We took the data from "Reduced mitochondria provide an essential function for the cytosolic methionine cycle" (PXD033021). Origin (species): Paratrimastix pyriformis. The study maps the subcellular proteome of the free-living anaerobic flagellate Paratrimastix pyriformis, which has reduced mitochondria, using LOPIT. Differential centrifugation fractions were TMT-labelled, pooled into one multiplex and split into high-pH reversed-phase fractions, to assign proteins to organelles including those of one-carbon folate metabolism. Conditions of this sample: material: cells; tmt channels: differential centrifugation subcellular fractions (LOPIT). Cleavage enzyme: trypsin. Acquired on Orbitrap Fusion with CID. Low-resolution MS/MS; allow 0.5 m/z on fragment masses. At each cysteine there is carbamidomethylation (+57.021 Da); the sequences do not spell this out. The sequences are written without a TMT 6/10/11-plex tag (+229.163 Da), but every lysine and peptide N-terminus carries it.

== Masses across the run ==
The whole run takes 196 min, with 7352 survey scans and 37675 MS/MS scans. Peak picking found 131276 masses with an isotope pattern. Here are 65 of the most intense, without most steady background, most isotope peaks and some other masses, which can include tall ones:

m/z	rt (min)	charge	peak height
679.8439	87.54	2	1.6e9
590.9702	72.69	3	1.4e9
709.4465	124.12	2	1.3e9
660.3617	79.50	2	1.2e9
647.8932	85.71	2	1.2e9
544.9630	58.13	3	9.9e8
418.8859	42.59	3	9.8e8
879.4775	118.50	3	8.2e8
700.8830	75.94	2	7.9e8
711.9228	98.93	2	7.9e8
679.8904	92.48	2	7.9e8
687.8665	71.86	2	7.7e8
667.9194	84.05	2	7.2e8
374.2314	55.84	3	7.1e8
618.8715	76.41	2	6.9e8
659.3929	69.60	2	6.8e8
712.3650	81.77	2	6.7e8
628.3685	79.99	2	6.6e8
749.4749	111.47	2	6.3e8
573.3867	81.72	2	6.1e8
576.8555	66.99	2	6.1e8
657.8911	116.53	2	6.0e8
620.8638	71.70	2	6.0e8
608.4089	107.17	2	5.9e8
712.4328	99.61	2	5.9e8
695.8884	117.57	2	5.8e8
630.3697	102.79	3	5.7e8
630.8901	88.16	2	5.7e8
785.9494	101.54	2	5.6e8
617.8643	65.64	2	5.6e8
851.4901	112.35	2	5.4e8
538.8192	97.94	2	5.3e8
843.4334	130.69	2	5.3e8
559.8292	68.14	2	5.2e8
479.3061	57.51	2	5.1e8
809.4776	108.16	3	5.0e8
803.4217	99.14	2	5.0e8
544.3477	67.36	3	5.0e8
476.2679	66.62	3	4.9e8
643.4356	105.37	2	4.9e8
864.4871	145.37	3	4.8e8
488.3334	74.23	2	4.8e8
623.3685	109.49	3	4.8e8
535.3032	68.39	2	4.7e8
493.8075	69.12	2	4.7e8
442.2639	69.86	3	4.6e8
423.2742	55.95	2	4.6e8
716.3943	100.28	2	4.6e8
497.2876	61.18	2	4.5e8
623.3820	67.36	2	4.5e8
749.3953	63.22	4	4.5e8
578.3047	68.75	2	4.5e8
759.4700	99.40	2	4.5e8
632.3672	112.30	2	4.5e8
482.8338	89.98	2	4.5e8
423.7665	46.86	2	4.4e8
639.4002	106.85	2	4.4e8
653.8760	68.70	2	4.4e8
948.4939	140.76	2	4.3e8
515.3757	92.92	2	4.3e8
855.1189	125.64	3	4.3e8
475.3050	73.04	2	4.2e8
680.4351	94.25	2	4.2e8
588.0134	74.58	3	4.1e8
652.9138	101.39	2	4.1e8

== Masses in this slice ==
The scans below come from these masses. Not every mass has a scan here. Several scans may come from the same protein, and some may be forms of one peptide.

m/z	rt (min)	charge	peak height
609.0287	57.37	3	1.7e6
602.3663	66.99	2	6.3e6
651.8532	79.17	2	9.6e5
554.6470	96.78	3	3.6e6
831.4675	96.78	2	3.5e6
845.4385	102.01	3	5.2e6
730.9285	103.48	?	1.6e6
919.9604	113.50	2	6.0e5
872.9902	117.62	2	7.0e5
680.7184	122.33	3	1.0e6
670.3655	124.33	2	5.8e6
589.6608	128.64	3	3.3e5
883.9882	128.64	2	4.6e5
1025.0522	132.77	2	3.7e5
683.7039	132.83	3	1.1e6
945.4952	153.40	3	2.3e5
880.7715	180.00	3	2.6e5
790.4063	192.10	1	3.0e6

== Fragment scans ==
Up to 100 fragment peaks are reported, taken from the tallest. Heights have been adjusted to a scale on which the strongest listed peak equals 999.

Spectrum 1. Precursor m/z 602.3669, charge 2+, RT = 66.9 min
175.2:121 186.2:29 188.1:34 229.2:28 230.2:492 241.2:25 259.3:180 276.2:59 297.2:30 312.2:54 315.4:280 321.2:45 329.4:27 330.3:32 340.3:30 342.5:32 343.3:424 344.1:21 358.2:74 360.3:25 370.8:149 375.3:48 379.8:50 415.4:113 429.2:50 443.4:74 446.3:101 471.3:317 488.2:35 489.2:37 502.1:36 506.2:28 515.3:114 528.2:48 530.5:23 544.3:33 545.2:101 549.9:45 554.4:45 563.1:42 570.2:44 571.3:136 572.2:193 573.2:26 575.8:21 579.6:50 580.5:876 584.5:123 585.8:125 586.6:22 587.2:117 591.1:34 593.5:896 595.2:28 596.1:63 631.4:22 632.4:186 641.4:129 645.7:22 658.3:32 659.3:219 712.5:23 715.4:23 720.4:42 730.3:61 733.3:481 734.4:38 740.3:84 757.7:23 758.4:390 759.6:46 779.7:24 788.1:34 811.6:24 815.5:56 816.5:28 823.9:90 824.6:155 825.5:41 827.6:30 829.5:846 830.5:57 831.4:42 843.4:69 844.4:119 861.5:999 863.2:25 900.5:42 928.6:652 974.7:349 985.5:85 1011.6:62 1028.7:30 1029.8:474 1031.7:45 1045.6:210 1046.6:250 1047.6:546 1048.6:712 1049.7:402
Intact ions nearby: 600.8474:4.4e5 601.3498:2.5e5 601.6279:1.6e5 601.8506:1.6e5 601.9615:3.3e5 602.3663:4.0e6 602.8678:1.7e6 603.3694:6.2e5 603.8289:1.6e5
Peptide matches:
  LQTSVAVTR 99%
Identified fragments:
y1: 175.2
y2: 276.2
a1: 315.4
b1: 343.3
y3: 375.3
y4-NH3: 429.2
a2: 443.4
y4: 446.3
b2: 471.3
a3: 544.3
y5: 545.2
b3-H2O: 554.4
b3: 572.2
b3 isotope: 573.2
precursor-H2O 2+: 593.5
y6: 632.4
b4-H2O: 641.4
b4: 659.3
y7-H2O: 715.4
y7: 733.3
y7 isotope: 734.4
b5-H2O: 740.3
b5: 758.4
b6-H2O: 811.6
b6: 829.5
b6 isotope: 830.5
y8-H2O: 843.4
y8-NH3: 844.4
y8: 861.5
b7: 928.6
b8-H2O: 1011.6
b8: 1029.8

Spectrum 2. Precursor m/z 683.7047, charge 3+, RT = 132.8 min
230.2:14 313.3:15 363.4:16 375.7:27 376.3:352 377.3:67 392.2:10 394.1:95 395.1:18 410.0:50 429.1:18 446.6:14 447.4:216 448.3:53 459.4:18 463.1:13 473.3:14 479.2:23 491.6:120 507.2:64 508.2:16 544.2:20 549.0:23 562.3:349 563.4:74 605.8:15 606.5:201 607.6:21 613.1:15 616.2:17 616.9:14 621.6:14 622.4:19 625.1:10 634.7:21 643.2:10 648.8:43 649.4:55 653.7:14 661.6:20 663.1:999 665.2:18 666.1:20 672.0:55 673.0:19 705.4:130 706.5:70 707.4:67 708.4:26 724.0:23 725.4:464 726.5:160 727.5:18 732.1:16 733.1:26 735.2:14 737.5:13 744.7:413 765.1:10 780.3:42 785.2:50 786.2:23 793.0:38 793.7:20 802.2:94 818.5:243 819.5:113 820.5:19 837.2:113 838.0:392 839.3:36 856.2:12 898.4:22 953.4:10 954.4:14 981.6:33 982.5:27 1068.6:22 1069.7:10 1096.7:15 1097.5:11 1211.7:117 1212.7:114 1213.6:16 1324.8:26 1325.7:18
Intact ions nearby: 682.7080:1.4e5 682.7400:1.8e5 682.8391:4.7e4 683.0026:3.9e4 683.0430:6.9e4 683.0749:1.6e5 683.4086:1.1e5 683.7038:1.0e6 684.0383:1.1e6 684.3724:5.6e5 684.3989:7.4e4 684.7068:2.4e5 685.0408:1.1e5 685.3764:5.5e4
Peptide matches:
  GTAFVIYDDIYDAK 99%
Identified fragments:
y1: 376.3
y1 isotope: 377.3
y2: 447.4
y2 isotope: 448.3
b7 2+: 491.6
b8 2+: 549.0
y3: 562.3
y3 isotope: 563.4
b9 2+: 606.5
b10 2+: 663.1
b5: 705.4
b5 isotope: 706.5
y4: 725.4
y4 isotope: 726.5
b11 2+: 744.7
b12-H2O 2+: 793.0
b12 2+: 802.2
b6: 818.5
b6 isotope: 819.5
b13 2+: 837.2
b7: 981.6
b7 isotope: 982.5
y7: 1068.6
y7 isotope: 1069.7
b8: 1096.7
b8 isotope: 1097.5
b9: 1211.7
b10: 1324.8
b10 isotope: 1325.7

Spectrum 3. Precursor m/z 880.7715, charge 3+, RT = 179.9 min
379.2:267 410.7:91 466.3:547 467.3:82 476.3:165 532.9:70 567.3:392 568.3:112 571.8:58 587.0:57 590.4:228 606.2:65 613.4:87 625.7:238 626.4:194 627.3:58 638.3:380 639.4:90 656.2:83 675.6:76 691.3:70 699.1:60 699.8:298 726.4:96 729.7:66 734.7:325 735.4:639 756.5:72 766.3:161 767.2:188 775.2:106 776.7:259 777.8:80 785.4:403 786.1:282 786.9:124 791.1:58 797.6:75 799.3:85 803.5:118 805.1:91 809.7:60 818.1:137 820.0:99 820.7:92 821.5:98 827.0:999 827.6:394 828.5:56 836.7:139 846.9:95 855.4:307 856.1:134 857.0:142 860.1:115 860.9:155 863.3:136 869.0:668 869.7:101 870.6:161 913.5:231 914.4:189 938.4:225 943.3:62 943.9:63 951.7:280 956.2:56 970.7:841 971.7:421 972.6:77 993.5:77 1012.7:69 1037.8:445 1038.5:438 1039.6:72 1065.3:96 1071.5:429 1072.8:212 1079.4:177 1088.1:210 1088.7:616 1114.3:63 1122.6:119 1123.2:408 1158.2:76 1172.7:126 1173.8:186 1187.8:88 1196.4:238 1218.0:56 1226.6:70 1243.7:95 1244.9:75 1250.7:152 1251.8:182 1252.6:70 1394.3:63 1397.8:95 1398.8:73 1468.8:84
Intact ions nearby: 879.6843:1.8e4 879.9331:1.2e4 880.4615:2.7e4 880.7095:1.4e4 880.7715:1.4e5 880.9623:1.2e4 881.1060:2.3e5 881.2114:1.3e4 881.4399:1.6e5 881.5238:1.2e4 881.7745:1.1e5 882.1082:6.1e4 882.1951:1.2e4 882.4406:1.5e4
Peptide matches:
  GLDYAAMLDAFATTGFQATSFGR 99%
Identified fragments:
y3: 379.2
y4: 466.3
y4 isotope: 467.3
y5: 567.3
y5 isotope: 568.3
y11 2+: 587.0
y12-H2O 2+: 613.4
y6: 638.3
y6 isotope: 639.4
b12 2+: 734.7
y7: 766.3
b13-H2O 2+: 776.7
b13 2+: 785.4
b14-H2O 2+: 827.0
b15-H2O 2+: 855.4
y8: 913.5
y9: 970.7
y9 isotope: 971.7
b18 2+: 1037.8
y10: 1071.5
b19 2+: 1088.1
b20-H2O 2+: 1122.6
y11: 1172.7
y12-NH3: 1226.6
y12: 1243.7
y12 isotope: 1244.9
b10: 1250.7
b11: 1397.8
b11 isotope: 1398.8
b12: 1468.8

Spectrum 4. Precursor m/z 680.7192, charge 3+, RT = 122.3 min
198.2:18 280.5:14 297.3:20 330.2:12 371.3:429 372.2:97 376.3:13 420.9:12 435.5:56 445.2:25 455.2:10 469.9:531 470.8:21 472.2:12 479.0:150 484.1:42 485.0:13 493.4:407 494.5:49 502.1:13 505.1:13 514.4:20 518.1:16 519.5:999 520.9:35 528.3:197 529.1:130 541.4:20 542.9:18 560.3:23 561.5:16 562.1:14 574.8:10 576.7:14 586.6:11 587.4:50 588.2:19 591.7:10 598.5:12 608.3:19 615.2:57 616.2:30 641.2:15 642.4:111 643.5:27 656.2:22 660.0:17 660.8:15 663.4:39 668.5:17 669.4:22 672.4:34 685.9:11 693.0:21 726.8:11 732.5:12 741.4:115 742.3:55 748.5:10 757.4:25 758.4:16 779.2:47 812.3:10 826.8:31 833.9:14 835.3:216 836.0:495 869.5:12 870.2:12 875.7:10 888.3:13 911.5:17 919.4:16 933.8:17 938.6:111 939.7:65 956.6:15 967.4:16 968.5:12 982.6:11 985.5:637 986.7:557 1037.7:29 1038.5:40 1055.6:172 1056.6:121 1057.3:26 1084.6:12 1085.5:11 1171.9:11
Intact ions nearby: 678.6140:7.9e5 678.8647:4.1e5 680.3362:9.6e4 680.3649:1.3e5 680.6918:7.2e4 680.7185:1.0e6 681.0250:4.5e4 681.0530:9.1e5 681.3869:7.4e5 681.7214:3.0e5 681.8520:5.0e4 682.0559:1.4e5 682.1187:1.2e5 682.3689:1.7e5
Peptide matches:
  EAVLVQSVPMTDGIPVR 99%
Identified fragments:
y3: 371.3
y3 isotope: 372.2
y8 2+: 445.2
b7 2+: 479.0
y9 2+: 493.4
b8-H2O 2+: 519.5
b8 2+: 528.3
y5: 541.4
b4 or b10 2+: 642.4
y6: 656.2
b11 2+: 693.0
b5: 741.4
b5 isotope: 742.3
y7: 757.4
b14 2+: 835.3
b7-H2O: 938.6
b7-H2O isotope: 939.7
y9: 985.5
b8-H2O: 1037.7
b8-NH3: 1038.5
b8: 1055.6
b8 isotope: 1056.6

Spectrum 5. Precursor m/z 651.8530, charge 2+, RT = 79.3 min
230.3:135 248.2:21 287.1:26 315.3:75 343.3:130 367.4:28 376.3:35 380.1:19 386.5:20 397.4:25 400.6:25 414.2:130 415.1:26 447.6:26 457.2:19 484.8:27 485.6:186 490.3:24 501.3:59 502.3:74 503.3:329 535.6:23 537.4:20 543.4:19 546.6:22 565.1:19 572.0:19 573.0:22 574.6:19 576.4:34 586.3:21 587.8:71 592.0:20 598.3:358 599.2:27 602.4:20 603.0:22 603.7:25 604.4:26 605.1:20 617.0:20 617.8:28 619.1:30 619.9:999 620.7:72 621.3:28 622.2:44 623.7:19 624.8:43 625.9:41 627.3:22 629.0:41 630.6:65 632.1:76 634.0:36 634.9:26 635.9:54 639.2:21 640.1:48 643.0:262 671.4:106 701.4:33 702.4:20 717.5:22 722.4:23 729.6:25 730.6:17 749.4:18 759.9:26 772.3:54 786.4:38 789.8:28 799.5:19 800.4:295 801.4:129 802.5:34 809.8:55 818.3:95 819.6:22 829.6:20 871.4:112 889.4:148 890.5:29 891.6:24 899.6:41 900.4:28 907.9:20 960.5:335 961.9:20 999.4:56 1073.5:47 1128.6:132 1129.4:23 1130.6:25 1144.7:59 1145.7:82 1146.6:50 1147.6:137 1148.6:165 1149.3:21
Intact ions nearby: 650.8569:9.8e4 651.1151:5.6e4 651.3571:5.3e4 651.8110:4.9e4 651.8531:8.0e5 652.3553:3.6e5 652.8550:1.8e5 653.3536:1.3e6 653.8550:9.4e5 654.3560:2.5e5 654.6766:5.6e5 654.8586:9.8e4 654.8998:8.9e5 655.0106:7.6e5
Peptide matches:
  LAAWEAQER 99%
Identified fragments:
y2-NH3: 287.1
b1: 343.3
b2 or y3-H2O: 414.2
y4: 503.3
precursor-H2O 2+: 643.0
b4: 671.4
b5: 800.4
b5 isotope: 801.4
y6: 818.3
b6: 871.4
y7: 889.4
y7 isotope: 890.5
y8: 960.5
b7: 999.4
b8: 1128.6

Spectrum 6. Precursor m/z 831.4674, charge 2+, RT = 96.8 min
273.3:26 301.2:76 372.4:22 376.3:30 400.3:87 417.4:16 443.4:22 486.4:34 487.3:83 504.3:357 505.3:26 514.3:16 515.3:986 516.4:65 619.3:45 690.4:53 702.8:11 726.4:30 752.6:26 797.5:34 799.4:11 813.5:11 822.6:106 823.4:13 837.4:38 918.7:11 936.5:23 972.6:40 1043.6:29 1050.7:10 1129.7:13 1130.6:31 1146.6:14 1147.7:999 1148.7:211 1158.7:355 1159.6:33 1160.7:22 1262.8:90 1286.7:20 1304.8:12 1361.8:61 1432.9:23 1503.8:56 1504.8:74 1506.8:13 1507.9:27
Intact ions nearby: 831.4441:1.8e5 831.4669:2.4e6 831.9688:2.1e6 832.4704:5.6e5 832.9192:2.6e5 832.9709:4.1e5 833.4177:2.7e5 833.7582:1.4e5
Peptide matches:
  AVDPNVFADQK 99%
Identified fragments:
a1: 273.3
b1: 301.2
a2: 372.4
y1: 376.3
b2: 400.3
y2-H2O: 486.4
a3 or y2-NH3: 487.3
y2: 504.3
y2 isotope: 505.3
b3: 515.3
b3 isotope: 516.4
y3: 619.3
y4: 690.4
b5: 726.4
a6: 797.5
precursor-H2O 2+: 822.6
y5: 837.4
y6: 936.5
b7: 972.6
b8: 1043.6
y8-H2O: 1129.7
y8: 1147.7
y8 isotope: 1148.7
b9: 1158.7
b9 isotope: 1159.6
y9: 1262.8
b10: 1286.7
y10: 1361.8

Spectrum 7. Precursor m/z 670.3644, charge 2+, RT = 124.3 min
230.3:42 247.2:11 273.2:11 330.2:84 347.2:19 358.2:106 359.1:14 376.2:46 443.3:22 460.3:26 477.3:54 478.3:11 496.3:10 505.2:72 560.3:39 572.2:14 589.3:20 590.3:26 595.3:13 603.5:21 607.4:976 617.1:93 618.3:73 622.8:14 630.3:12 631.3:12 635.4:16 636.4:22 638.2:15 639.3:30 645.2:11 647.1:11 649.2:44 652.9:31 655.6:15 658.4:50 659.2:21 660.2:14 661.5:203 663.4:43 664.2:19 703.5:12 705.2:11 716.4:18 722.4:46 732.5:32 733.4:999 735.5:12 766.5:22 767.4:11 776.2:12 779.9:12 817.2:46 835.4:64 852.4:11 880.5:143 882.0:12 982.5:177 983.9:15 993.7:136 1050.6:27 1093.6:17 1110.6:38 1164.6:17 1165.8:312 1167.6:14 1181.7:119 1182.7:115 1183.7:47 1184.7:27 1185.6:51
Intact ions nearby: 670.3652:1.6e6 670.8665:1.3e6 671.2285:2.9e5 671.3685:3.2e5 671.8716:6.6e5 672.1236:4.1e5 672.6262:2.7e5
Peptide matches:
  QFLDFIGDR 99%
Identified fragments:
a1: 330.2
b1: 358.2
b1 isotope: 359.1
y4-NH3: 443.3
y4: 460.3
a2: 477.3
b2: 505.2
y5: 607.4
precursor-H2O 2+: 661.5
y6: 722.4
b4: 733.4
y7: 835.4
b5: 880.5
y8: 982.5
b6: 993.7
b7: 1050.6
b8: 1165.8

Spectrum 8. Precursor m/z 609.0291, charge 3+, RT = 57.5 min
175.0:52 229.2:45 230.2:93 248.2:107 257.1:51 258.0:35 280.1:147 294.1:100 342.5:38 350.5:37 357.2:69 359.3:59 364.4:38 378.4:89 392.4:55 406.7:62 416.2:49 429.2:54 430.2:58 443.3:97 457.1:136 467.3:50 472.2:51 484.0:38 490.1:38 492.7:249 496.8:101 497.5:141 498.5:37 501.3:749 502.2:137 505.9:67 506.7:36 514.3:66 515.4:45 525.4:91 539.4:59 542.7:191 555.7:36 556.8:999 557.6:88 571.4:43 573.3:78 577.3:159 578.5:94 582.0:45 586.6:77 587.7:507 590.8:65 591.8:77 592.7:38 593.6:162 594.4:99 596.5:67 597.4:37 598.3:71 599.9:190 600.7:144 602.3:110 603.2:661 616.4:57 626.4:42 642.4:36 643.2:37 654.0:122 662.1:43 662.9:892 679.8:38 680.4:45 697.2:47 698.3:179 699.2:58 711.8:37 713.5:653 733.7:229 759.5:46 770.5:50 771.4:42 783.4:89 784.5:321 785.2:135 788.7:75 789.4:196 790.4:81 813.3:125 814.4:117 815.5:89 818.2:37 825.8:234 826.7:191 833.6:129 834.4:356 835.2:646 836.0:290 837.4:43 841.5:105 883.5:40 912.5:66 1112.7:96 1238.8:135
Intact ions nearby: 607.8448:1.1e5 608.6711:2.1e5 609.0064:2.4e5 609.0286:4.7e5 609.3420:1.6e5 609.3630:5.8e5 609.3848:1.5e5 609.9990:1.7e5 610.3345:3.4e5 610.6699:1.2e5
Peptide matches:
  KPAGTAQPDAALAR 99%
Identified fragments:
y2-NH3: 229.2
y7 2+: 357.2
y3: 359.3
b3 2+: 378.4
y4: 430.2
y9 2+: 457.1
y5: 501.3
y5 isotope: 502.2
b7 2+: 556.8
y12 2+: 571.4
b1: 587.7
precursor-H2O 3+: 603.2
y6: 616.4
b9-H2O 2+: 654.0
b9 2+: 662.9
y7: 713.5
y8: 841.5
y9: 912.5
b7: 1112.7
y13: 1238.8

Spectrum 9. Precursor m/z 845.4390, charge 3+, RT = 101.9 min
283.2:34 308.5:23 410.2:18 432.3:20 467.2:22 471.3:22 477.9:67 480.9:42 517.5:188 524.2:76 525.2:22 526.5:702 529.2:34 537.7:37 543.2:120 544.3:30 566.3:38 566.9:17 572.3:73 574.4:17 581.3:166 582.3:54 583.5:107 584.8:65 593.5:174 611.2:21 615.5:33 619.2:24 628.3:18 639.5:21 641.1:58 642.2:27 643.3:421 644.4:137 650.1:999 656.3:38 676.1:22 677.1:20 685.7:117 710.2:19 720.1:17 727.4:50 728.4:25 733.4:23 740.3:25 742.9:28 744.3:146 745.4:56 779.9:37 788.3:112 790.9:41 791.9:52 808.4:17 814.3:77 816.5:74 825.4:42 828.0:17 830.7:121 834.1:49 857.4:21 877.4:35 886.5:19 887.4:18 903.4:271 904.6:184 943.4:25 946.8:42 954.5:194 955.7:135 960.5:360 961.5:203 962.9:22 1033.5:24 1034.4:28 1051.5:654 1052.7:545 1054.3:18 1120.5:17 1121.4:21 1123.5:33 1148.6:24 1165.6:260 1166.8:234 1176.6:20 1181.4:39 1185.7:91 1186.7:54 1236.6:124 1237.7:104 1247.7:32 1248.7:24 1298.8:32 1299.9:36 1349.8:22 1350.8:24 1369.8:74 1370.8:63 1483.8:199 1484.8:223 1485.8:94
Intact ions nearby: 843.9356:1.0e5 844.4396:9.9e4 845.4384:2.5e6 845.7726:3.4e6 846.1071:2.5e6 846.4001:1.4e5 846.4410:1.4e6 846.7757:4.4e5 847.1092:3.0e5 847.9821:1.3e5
Peptide matches:
  DINAPYGPQLANPPIYGPHDR 99%
Identified fragments:
y4: 524.2
y4 isotope: 525.2
y9 2+: 526.5
b3: 572.3
y5: 581.3
y5 isotope: 582.3
y10 2+: 583.5
b4: 643.3
b4 isotope: 644.4
b10 2+: 650.1
b11 2+: 685.7
y6-NH3: 727.4
y6-NH3 isotope: 728.4
b12-H2O 2+: 733.4
y6: 744.3
y6 isotope: 745.4
y14 2+: 788.3
b13 2+: 790.9
y15 2+: 816.5
b14-H2O 2+: 830.7
y7: 857.4
b6: 903.4
b6 isotope: 904.6
y8: 954.5
y8 isotope: 955.7
b7: 960.5
b7 isotope: 961.5
y9-H2O: 1033.5
y9: 1051.5
y9 isotope: 1052.7
y10: 1165.6
y10 isotope: 1166.8
b9: 1185.7
b9 isotope: 1186.7
y11: 1236.6
y11 isotope: 1237.7
b10: 1298.8
y12: 1349.8
b11: 1369.8
b11 isotope: 1370.8
b12: 1483.8
b12 isotope: 1484.8

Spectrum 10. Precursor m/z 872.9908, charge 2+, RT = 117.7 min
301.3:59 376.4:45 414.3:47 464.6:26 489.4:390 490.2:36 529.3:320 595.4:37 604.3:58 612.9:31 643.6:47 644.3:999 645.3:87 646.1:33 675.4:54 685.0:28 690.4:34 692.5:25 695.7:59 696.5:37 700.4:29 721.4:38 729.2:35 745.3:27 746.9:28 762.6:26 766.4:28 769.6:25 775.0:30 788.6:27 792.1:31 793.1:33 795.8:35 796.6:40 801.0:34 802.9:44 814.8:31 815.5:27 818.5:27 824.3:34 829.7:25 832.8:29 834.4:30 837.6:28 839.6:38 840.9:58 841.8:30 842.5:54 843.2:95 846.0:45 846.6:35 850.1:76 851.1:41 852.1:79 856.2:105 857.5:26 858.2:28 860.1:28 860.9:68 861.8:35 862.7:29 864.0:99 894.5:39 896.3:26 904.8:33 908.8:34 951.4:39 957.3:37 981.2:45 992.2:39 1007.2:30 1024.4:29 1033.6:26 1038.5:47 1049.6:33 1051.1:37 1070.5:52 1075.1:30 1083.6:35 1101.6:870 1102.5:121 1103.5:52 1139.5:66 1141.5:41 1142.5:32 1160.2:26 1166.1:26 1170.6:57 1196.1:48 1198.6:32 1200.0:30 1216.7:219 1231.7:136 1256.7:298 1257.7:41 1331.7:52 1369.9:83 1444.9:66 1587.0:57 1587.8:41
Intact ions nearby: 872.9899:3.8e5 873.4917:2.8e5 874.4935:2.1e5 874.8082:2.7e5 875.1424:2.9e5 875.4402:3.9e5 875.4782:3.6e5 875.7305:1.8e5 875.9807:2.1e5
Peptide matches:
  ALDDPESLADLK 99%
Identified fragments:
b1: 301.3
y1: 376.4
b2: 414.3
y2: 489.4
y2 isotope: 490.2
b3: 529.3
y3: 604.3
b4: 644.3
b4 isotope: 645.3
y4: 675.4
y5: 788.6
y6-H2O: 857.5
precursor-H2O 2+: 864.0
b8: 1070.5
y8-H2O: 1083.6
y8: 1101.6
y8 isotope: 1102.5
b9: 1141.5
b9 isotope: 1142.5
y9-H2O: 1198.6
y9: 1216.7
b10: 1256.7
b10 isotope: 1257.7
y10: 1331.7
b11: 1369.9
y11: 1444.9

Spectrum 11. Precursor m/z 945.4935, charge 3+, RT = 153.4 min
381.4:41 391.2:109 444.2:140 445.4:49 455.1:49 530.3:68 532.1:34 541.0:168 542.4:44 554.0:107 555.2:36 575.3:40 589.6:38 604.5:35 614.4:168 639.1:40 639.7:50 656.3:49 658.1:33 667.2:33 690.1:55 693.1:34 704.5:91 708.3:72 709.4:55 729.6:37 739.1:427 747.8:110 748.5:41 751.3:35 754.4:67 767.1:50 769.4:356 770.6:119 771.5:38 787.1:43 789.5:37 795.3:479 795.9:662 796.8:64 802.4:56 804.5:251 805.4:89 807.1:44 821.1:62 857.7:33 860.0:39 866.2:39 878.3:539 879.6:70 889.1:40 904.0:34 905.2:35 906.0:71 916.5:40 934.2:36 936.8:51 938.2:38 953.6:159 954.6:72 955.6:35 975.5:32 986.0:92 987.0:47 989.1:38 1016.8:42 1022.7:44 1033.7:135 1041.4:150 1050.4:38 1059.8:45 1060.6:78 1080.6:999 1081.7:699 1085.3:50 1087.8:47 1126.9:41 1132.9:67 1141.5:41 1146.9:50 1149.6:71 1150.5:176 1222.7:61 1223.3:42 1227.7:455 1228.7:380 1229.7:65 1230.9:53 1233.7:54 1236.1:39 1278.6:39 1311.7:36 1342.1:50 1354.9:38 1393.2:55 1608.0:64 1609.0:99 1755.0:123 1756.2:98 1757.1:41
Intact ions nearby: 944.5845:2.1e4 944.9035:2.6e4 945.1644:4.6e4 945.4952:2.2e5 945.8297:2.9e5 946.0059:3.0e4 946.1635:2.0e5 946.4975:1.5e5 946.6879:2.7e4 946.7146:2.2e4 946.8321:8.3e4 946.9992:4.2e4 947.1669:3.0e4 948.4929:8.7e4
Peptide matches:
  TLPDLPSPVEESLFPQTSLYSER 99%
Identified fragments:
y3: 391.2
b2: 444.2
b2 isotope: 445.4
y9 2+: 541.0
y4: 554.0
y4 isotope: 555.2
y10 2+: 614.4
b4: 656.3
b11 2+: 704.5
b12-H2O 2+: 739.1
b12 2+: 747.8
y6: 754.4
b5: 769.4
b5 isotope: 770.6
b13-H2O 2+: 795.9
b13 2+: 804.5
b14 2+: 878.3
b7: 953.6
b7 isotope: 954.6
y18 2+: 1033.7
b17 2+: 1041.4
y9: 1080.6
y9 isotope: 1081.7
b9: 1149.6
b20 2+: 1222.7
y10: 1227.7
y10 isotope: 1228.7
b10: 1278.6
b13: 1608.0
b14: 1755.0
b14 isotope: 1756.2

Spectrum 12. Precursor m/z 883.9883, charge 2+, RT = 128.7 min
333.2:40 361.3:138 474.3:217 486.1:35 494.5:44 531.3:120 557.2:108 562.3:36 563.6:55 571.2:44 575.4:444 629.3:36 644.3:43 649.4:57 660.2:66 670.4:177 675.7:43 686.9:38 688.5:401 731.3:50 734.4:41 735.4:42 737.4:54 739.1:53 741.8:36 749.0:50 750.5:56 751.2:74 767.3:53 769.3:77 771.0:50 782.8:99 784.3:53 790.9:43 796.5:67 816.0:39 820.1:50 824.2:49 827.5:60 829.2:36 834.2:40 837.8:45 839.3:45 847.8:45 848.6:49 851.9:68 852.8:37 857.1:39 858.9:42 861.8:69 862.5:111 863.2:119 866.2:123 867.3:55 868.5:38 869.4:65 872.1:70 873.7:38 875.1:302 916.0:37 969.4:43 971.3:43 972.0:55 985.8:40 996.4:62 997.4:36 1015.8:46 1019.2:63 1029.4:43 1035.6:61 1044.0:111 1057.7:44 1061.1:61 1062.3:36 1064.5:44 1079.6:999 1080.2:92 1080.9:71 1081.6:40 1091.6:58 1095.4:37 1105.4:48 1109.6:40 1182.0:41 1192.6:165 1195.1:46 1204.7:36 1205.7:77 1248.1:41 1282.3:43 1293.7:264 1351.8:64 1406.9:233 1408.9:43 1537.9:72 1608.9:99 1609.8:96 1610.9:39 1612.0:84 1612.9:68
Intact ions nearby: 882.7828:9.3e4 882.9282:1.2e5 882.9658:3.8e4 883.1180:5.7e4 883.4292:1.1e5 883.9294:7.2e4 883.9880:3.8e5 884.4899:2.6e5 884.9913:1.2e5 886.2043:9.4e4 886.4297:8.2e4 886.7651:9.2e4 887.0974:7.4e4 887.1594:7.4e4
Peptide matches:
  MLTIPSVFQSGTTR 98%
Identified fragments:
a1: 333.2
b1: 361.3
b2: 474.3
y10-H2O 2+: 531.3
b3: 575.4
y6: 649.4
b4-H2O: 670.4
b4: 688.5
y7: 796.5
precursor-H2O 2+: 875.1
y10: 1079.6
y11: 1192.6
y12: 1293.7
y13: 1406.9

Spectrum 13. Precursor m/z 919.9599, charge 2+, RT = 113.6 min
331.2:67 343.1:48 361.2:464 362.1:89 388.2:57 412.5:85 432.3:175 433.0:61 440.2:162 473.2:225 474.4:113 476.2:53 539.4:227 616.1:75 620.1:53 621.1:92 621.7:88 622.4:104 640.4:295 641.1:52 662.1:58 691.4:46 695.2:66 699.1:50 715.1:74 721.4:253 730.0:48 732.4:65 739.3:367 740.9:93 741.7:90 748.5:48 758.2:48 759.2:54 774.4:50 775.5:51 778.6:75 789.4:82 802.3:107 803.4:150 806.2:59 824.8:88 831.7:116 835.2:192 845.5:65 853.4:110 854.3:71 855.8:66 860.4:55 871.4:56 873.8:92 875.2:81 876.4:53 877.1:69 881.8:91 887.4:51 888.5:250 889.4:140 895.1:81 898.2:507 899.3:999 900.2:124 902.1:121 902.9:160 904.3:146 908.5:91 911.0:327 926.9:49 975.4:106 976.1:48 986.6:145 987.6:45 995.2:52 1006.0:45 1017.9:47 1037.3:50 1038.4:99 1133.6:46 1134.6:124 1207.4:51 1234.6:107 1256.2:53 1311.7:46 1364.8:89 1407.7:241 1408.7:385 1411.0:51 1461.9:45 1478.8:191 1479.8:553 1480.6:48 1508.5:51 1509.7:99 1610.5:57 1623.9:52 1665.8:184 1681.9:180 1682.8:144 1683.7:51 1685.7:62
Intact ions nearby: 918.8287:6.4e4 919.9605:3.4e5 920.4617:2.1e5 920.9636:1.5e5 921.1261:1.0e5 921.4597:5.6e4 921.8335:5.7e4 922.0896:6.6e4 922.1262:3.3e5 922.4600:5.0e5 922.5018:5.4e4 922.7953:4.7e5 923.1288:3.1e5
Peptide matches: unidentified

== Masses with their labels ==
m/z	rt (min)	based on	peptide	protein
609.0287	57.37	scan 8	KPAGTAQPDAALAR	Uncharacterized protein (A0ABQ8UCF4)
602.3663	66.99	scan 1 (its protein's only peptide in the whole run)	LQTSVAVTR	Glycerol dehydrogenase (A0ABQ8UFL2) (rests on one peptide)
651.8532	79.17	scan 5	LAAWEAQER	RRM domain-containing protein (A0ABQ8USF1)
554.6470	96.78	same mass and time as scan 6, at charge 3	AVDPNVFADQK	Phospholipase D3 (A0ABQ8U7I6)
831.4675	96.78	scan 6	AVDPNVFADQK	Phospholipase D3 (A0ABQ8U7I6)
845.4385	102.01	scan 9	DINAPYGPQLANPPIYGPHDR	Phospholipase D3 (A0ABQ8U7I6)
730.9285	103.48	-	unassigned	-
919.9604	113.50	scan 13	unassigned	-
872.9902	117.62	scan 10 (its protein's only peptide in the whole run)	ALDDPESLADLK	GTP-binding protein YPTM1 (A0ABQ8U6T4) (rests on one peptide)
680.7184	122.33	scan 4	EAVLVQSVPMTDGIPVR	Deoxyhypusine synthase (A0ABQ8UEW5)
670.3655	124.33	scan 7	QFLDFIGDR	Phospholipase D3 (A0ABQ8U7I6)
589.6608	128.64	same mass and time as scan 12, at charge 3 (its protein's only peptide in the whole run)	MLTIPSVFQSGTTR	Ca2+:Cation Antiporter (A0ABQ8UBL4) (rests on one peptide)
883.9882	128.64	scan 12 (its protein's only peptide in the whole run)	MLTIPSVFQSGTTR	Ca2+:Cation Antiporter (A0ABQ8UBL4) (rests on one peptide)
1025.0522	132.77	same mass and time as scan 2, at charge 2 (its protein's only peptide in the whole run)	GTAFVIYDDIYDAK	Splicing factor 3B subunit 6 (A0ABQ8UTM9) (rests on one peptide)
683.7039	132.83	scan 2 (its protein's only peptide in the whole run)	GTAFVIYDDIYDAK	Splicing factor 3B subunit 6 (A0ABQ8UTM9) (rests on one peptide)
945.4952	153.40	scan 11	TLPDLPSPVEESLFPQTSLYSER	RRM domain-containing protein (A0ABQ8USF1)
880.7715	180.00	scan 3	GLDYAAMLDAFATTGFQATSFGR	Deoxyhypusine synthase (A0ABQ8UEW5)
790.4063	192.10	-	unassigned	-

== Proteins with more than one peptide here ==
- Scans 3 and 4: 2 peptides of Deoxyhypusine synthase (PAPYR_7741, A0ABQ8UEW5). These scans cover residues 17-33 and 40-62 of its 366 residues.
- Scans 5 and 11: 2 peptides of RRM domain-containing protein (PAPYR_3507, A0ABQ8USF1). These scans cover residues 45-67 and 821-829 of its 972 residues.
- Scans 6, 7 and 9: 3 peptides of Phospholipase D3 (PAPYR_9771, A0ABQ8U7I6). These scans cover residues 518-528, 586-594 and 716-736 of its 778 residues.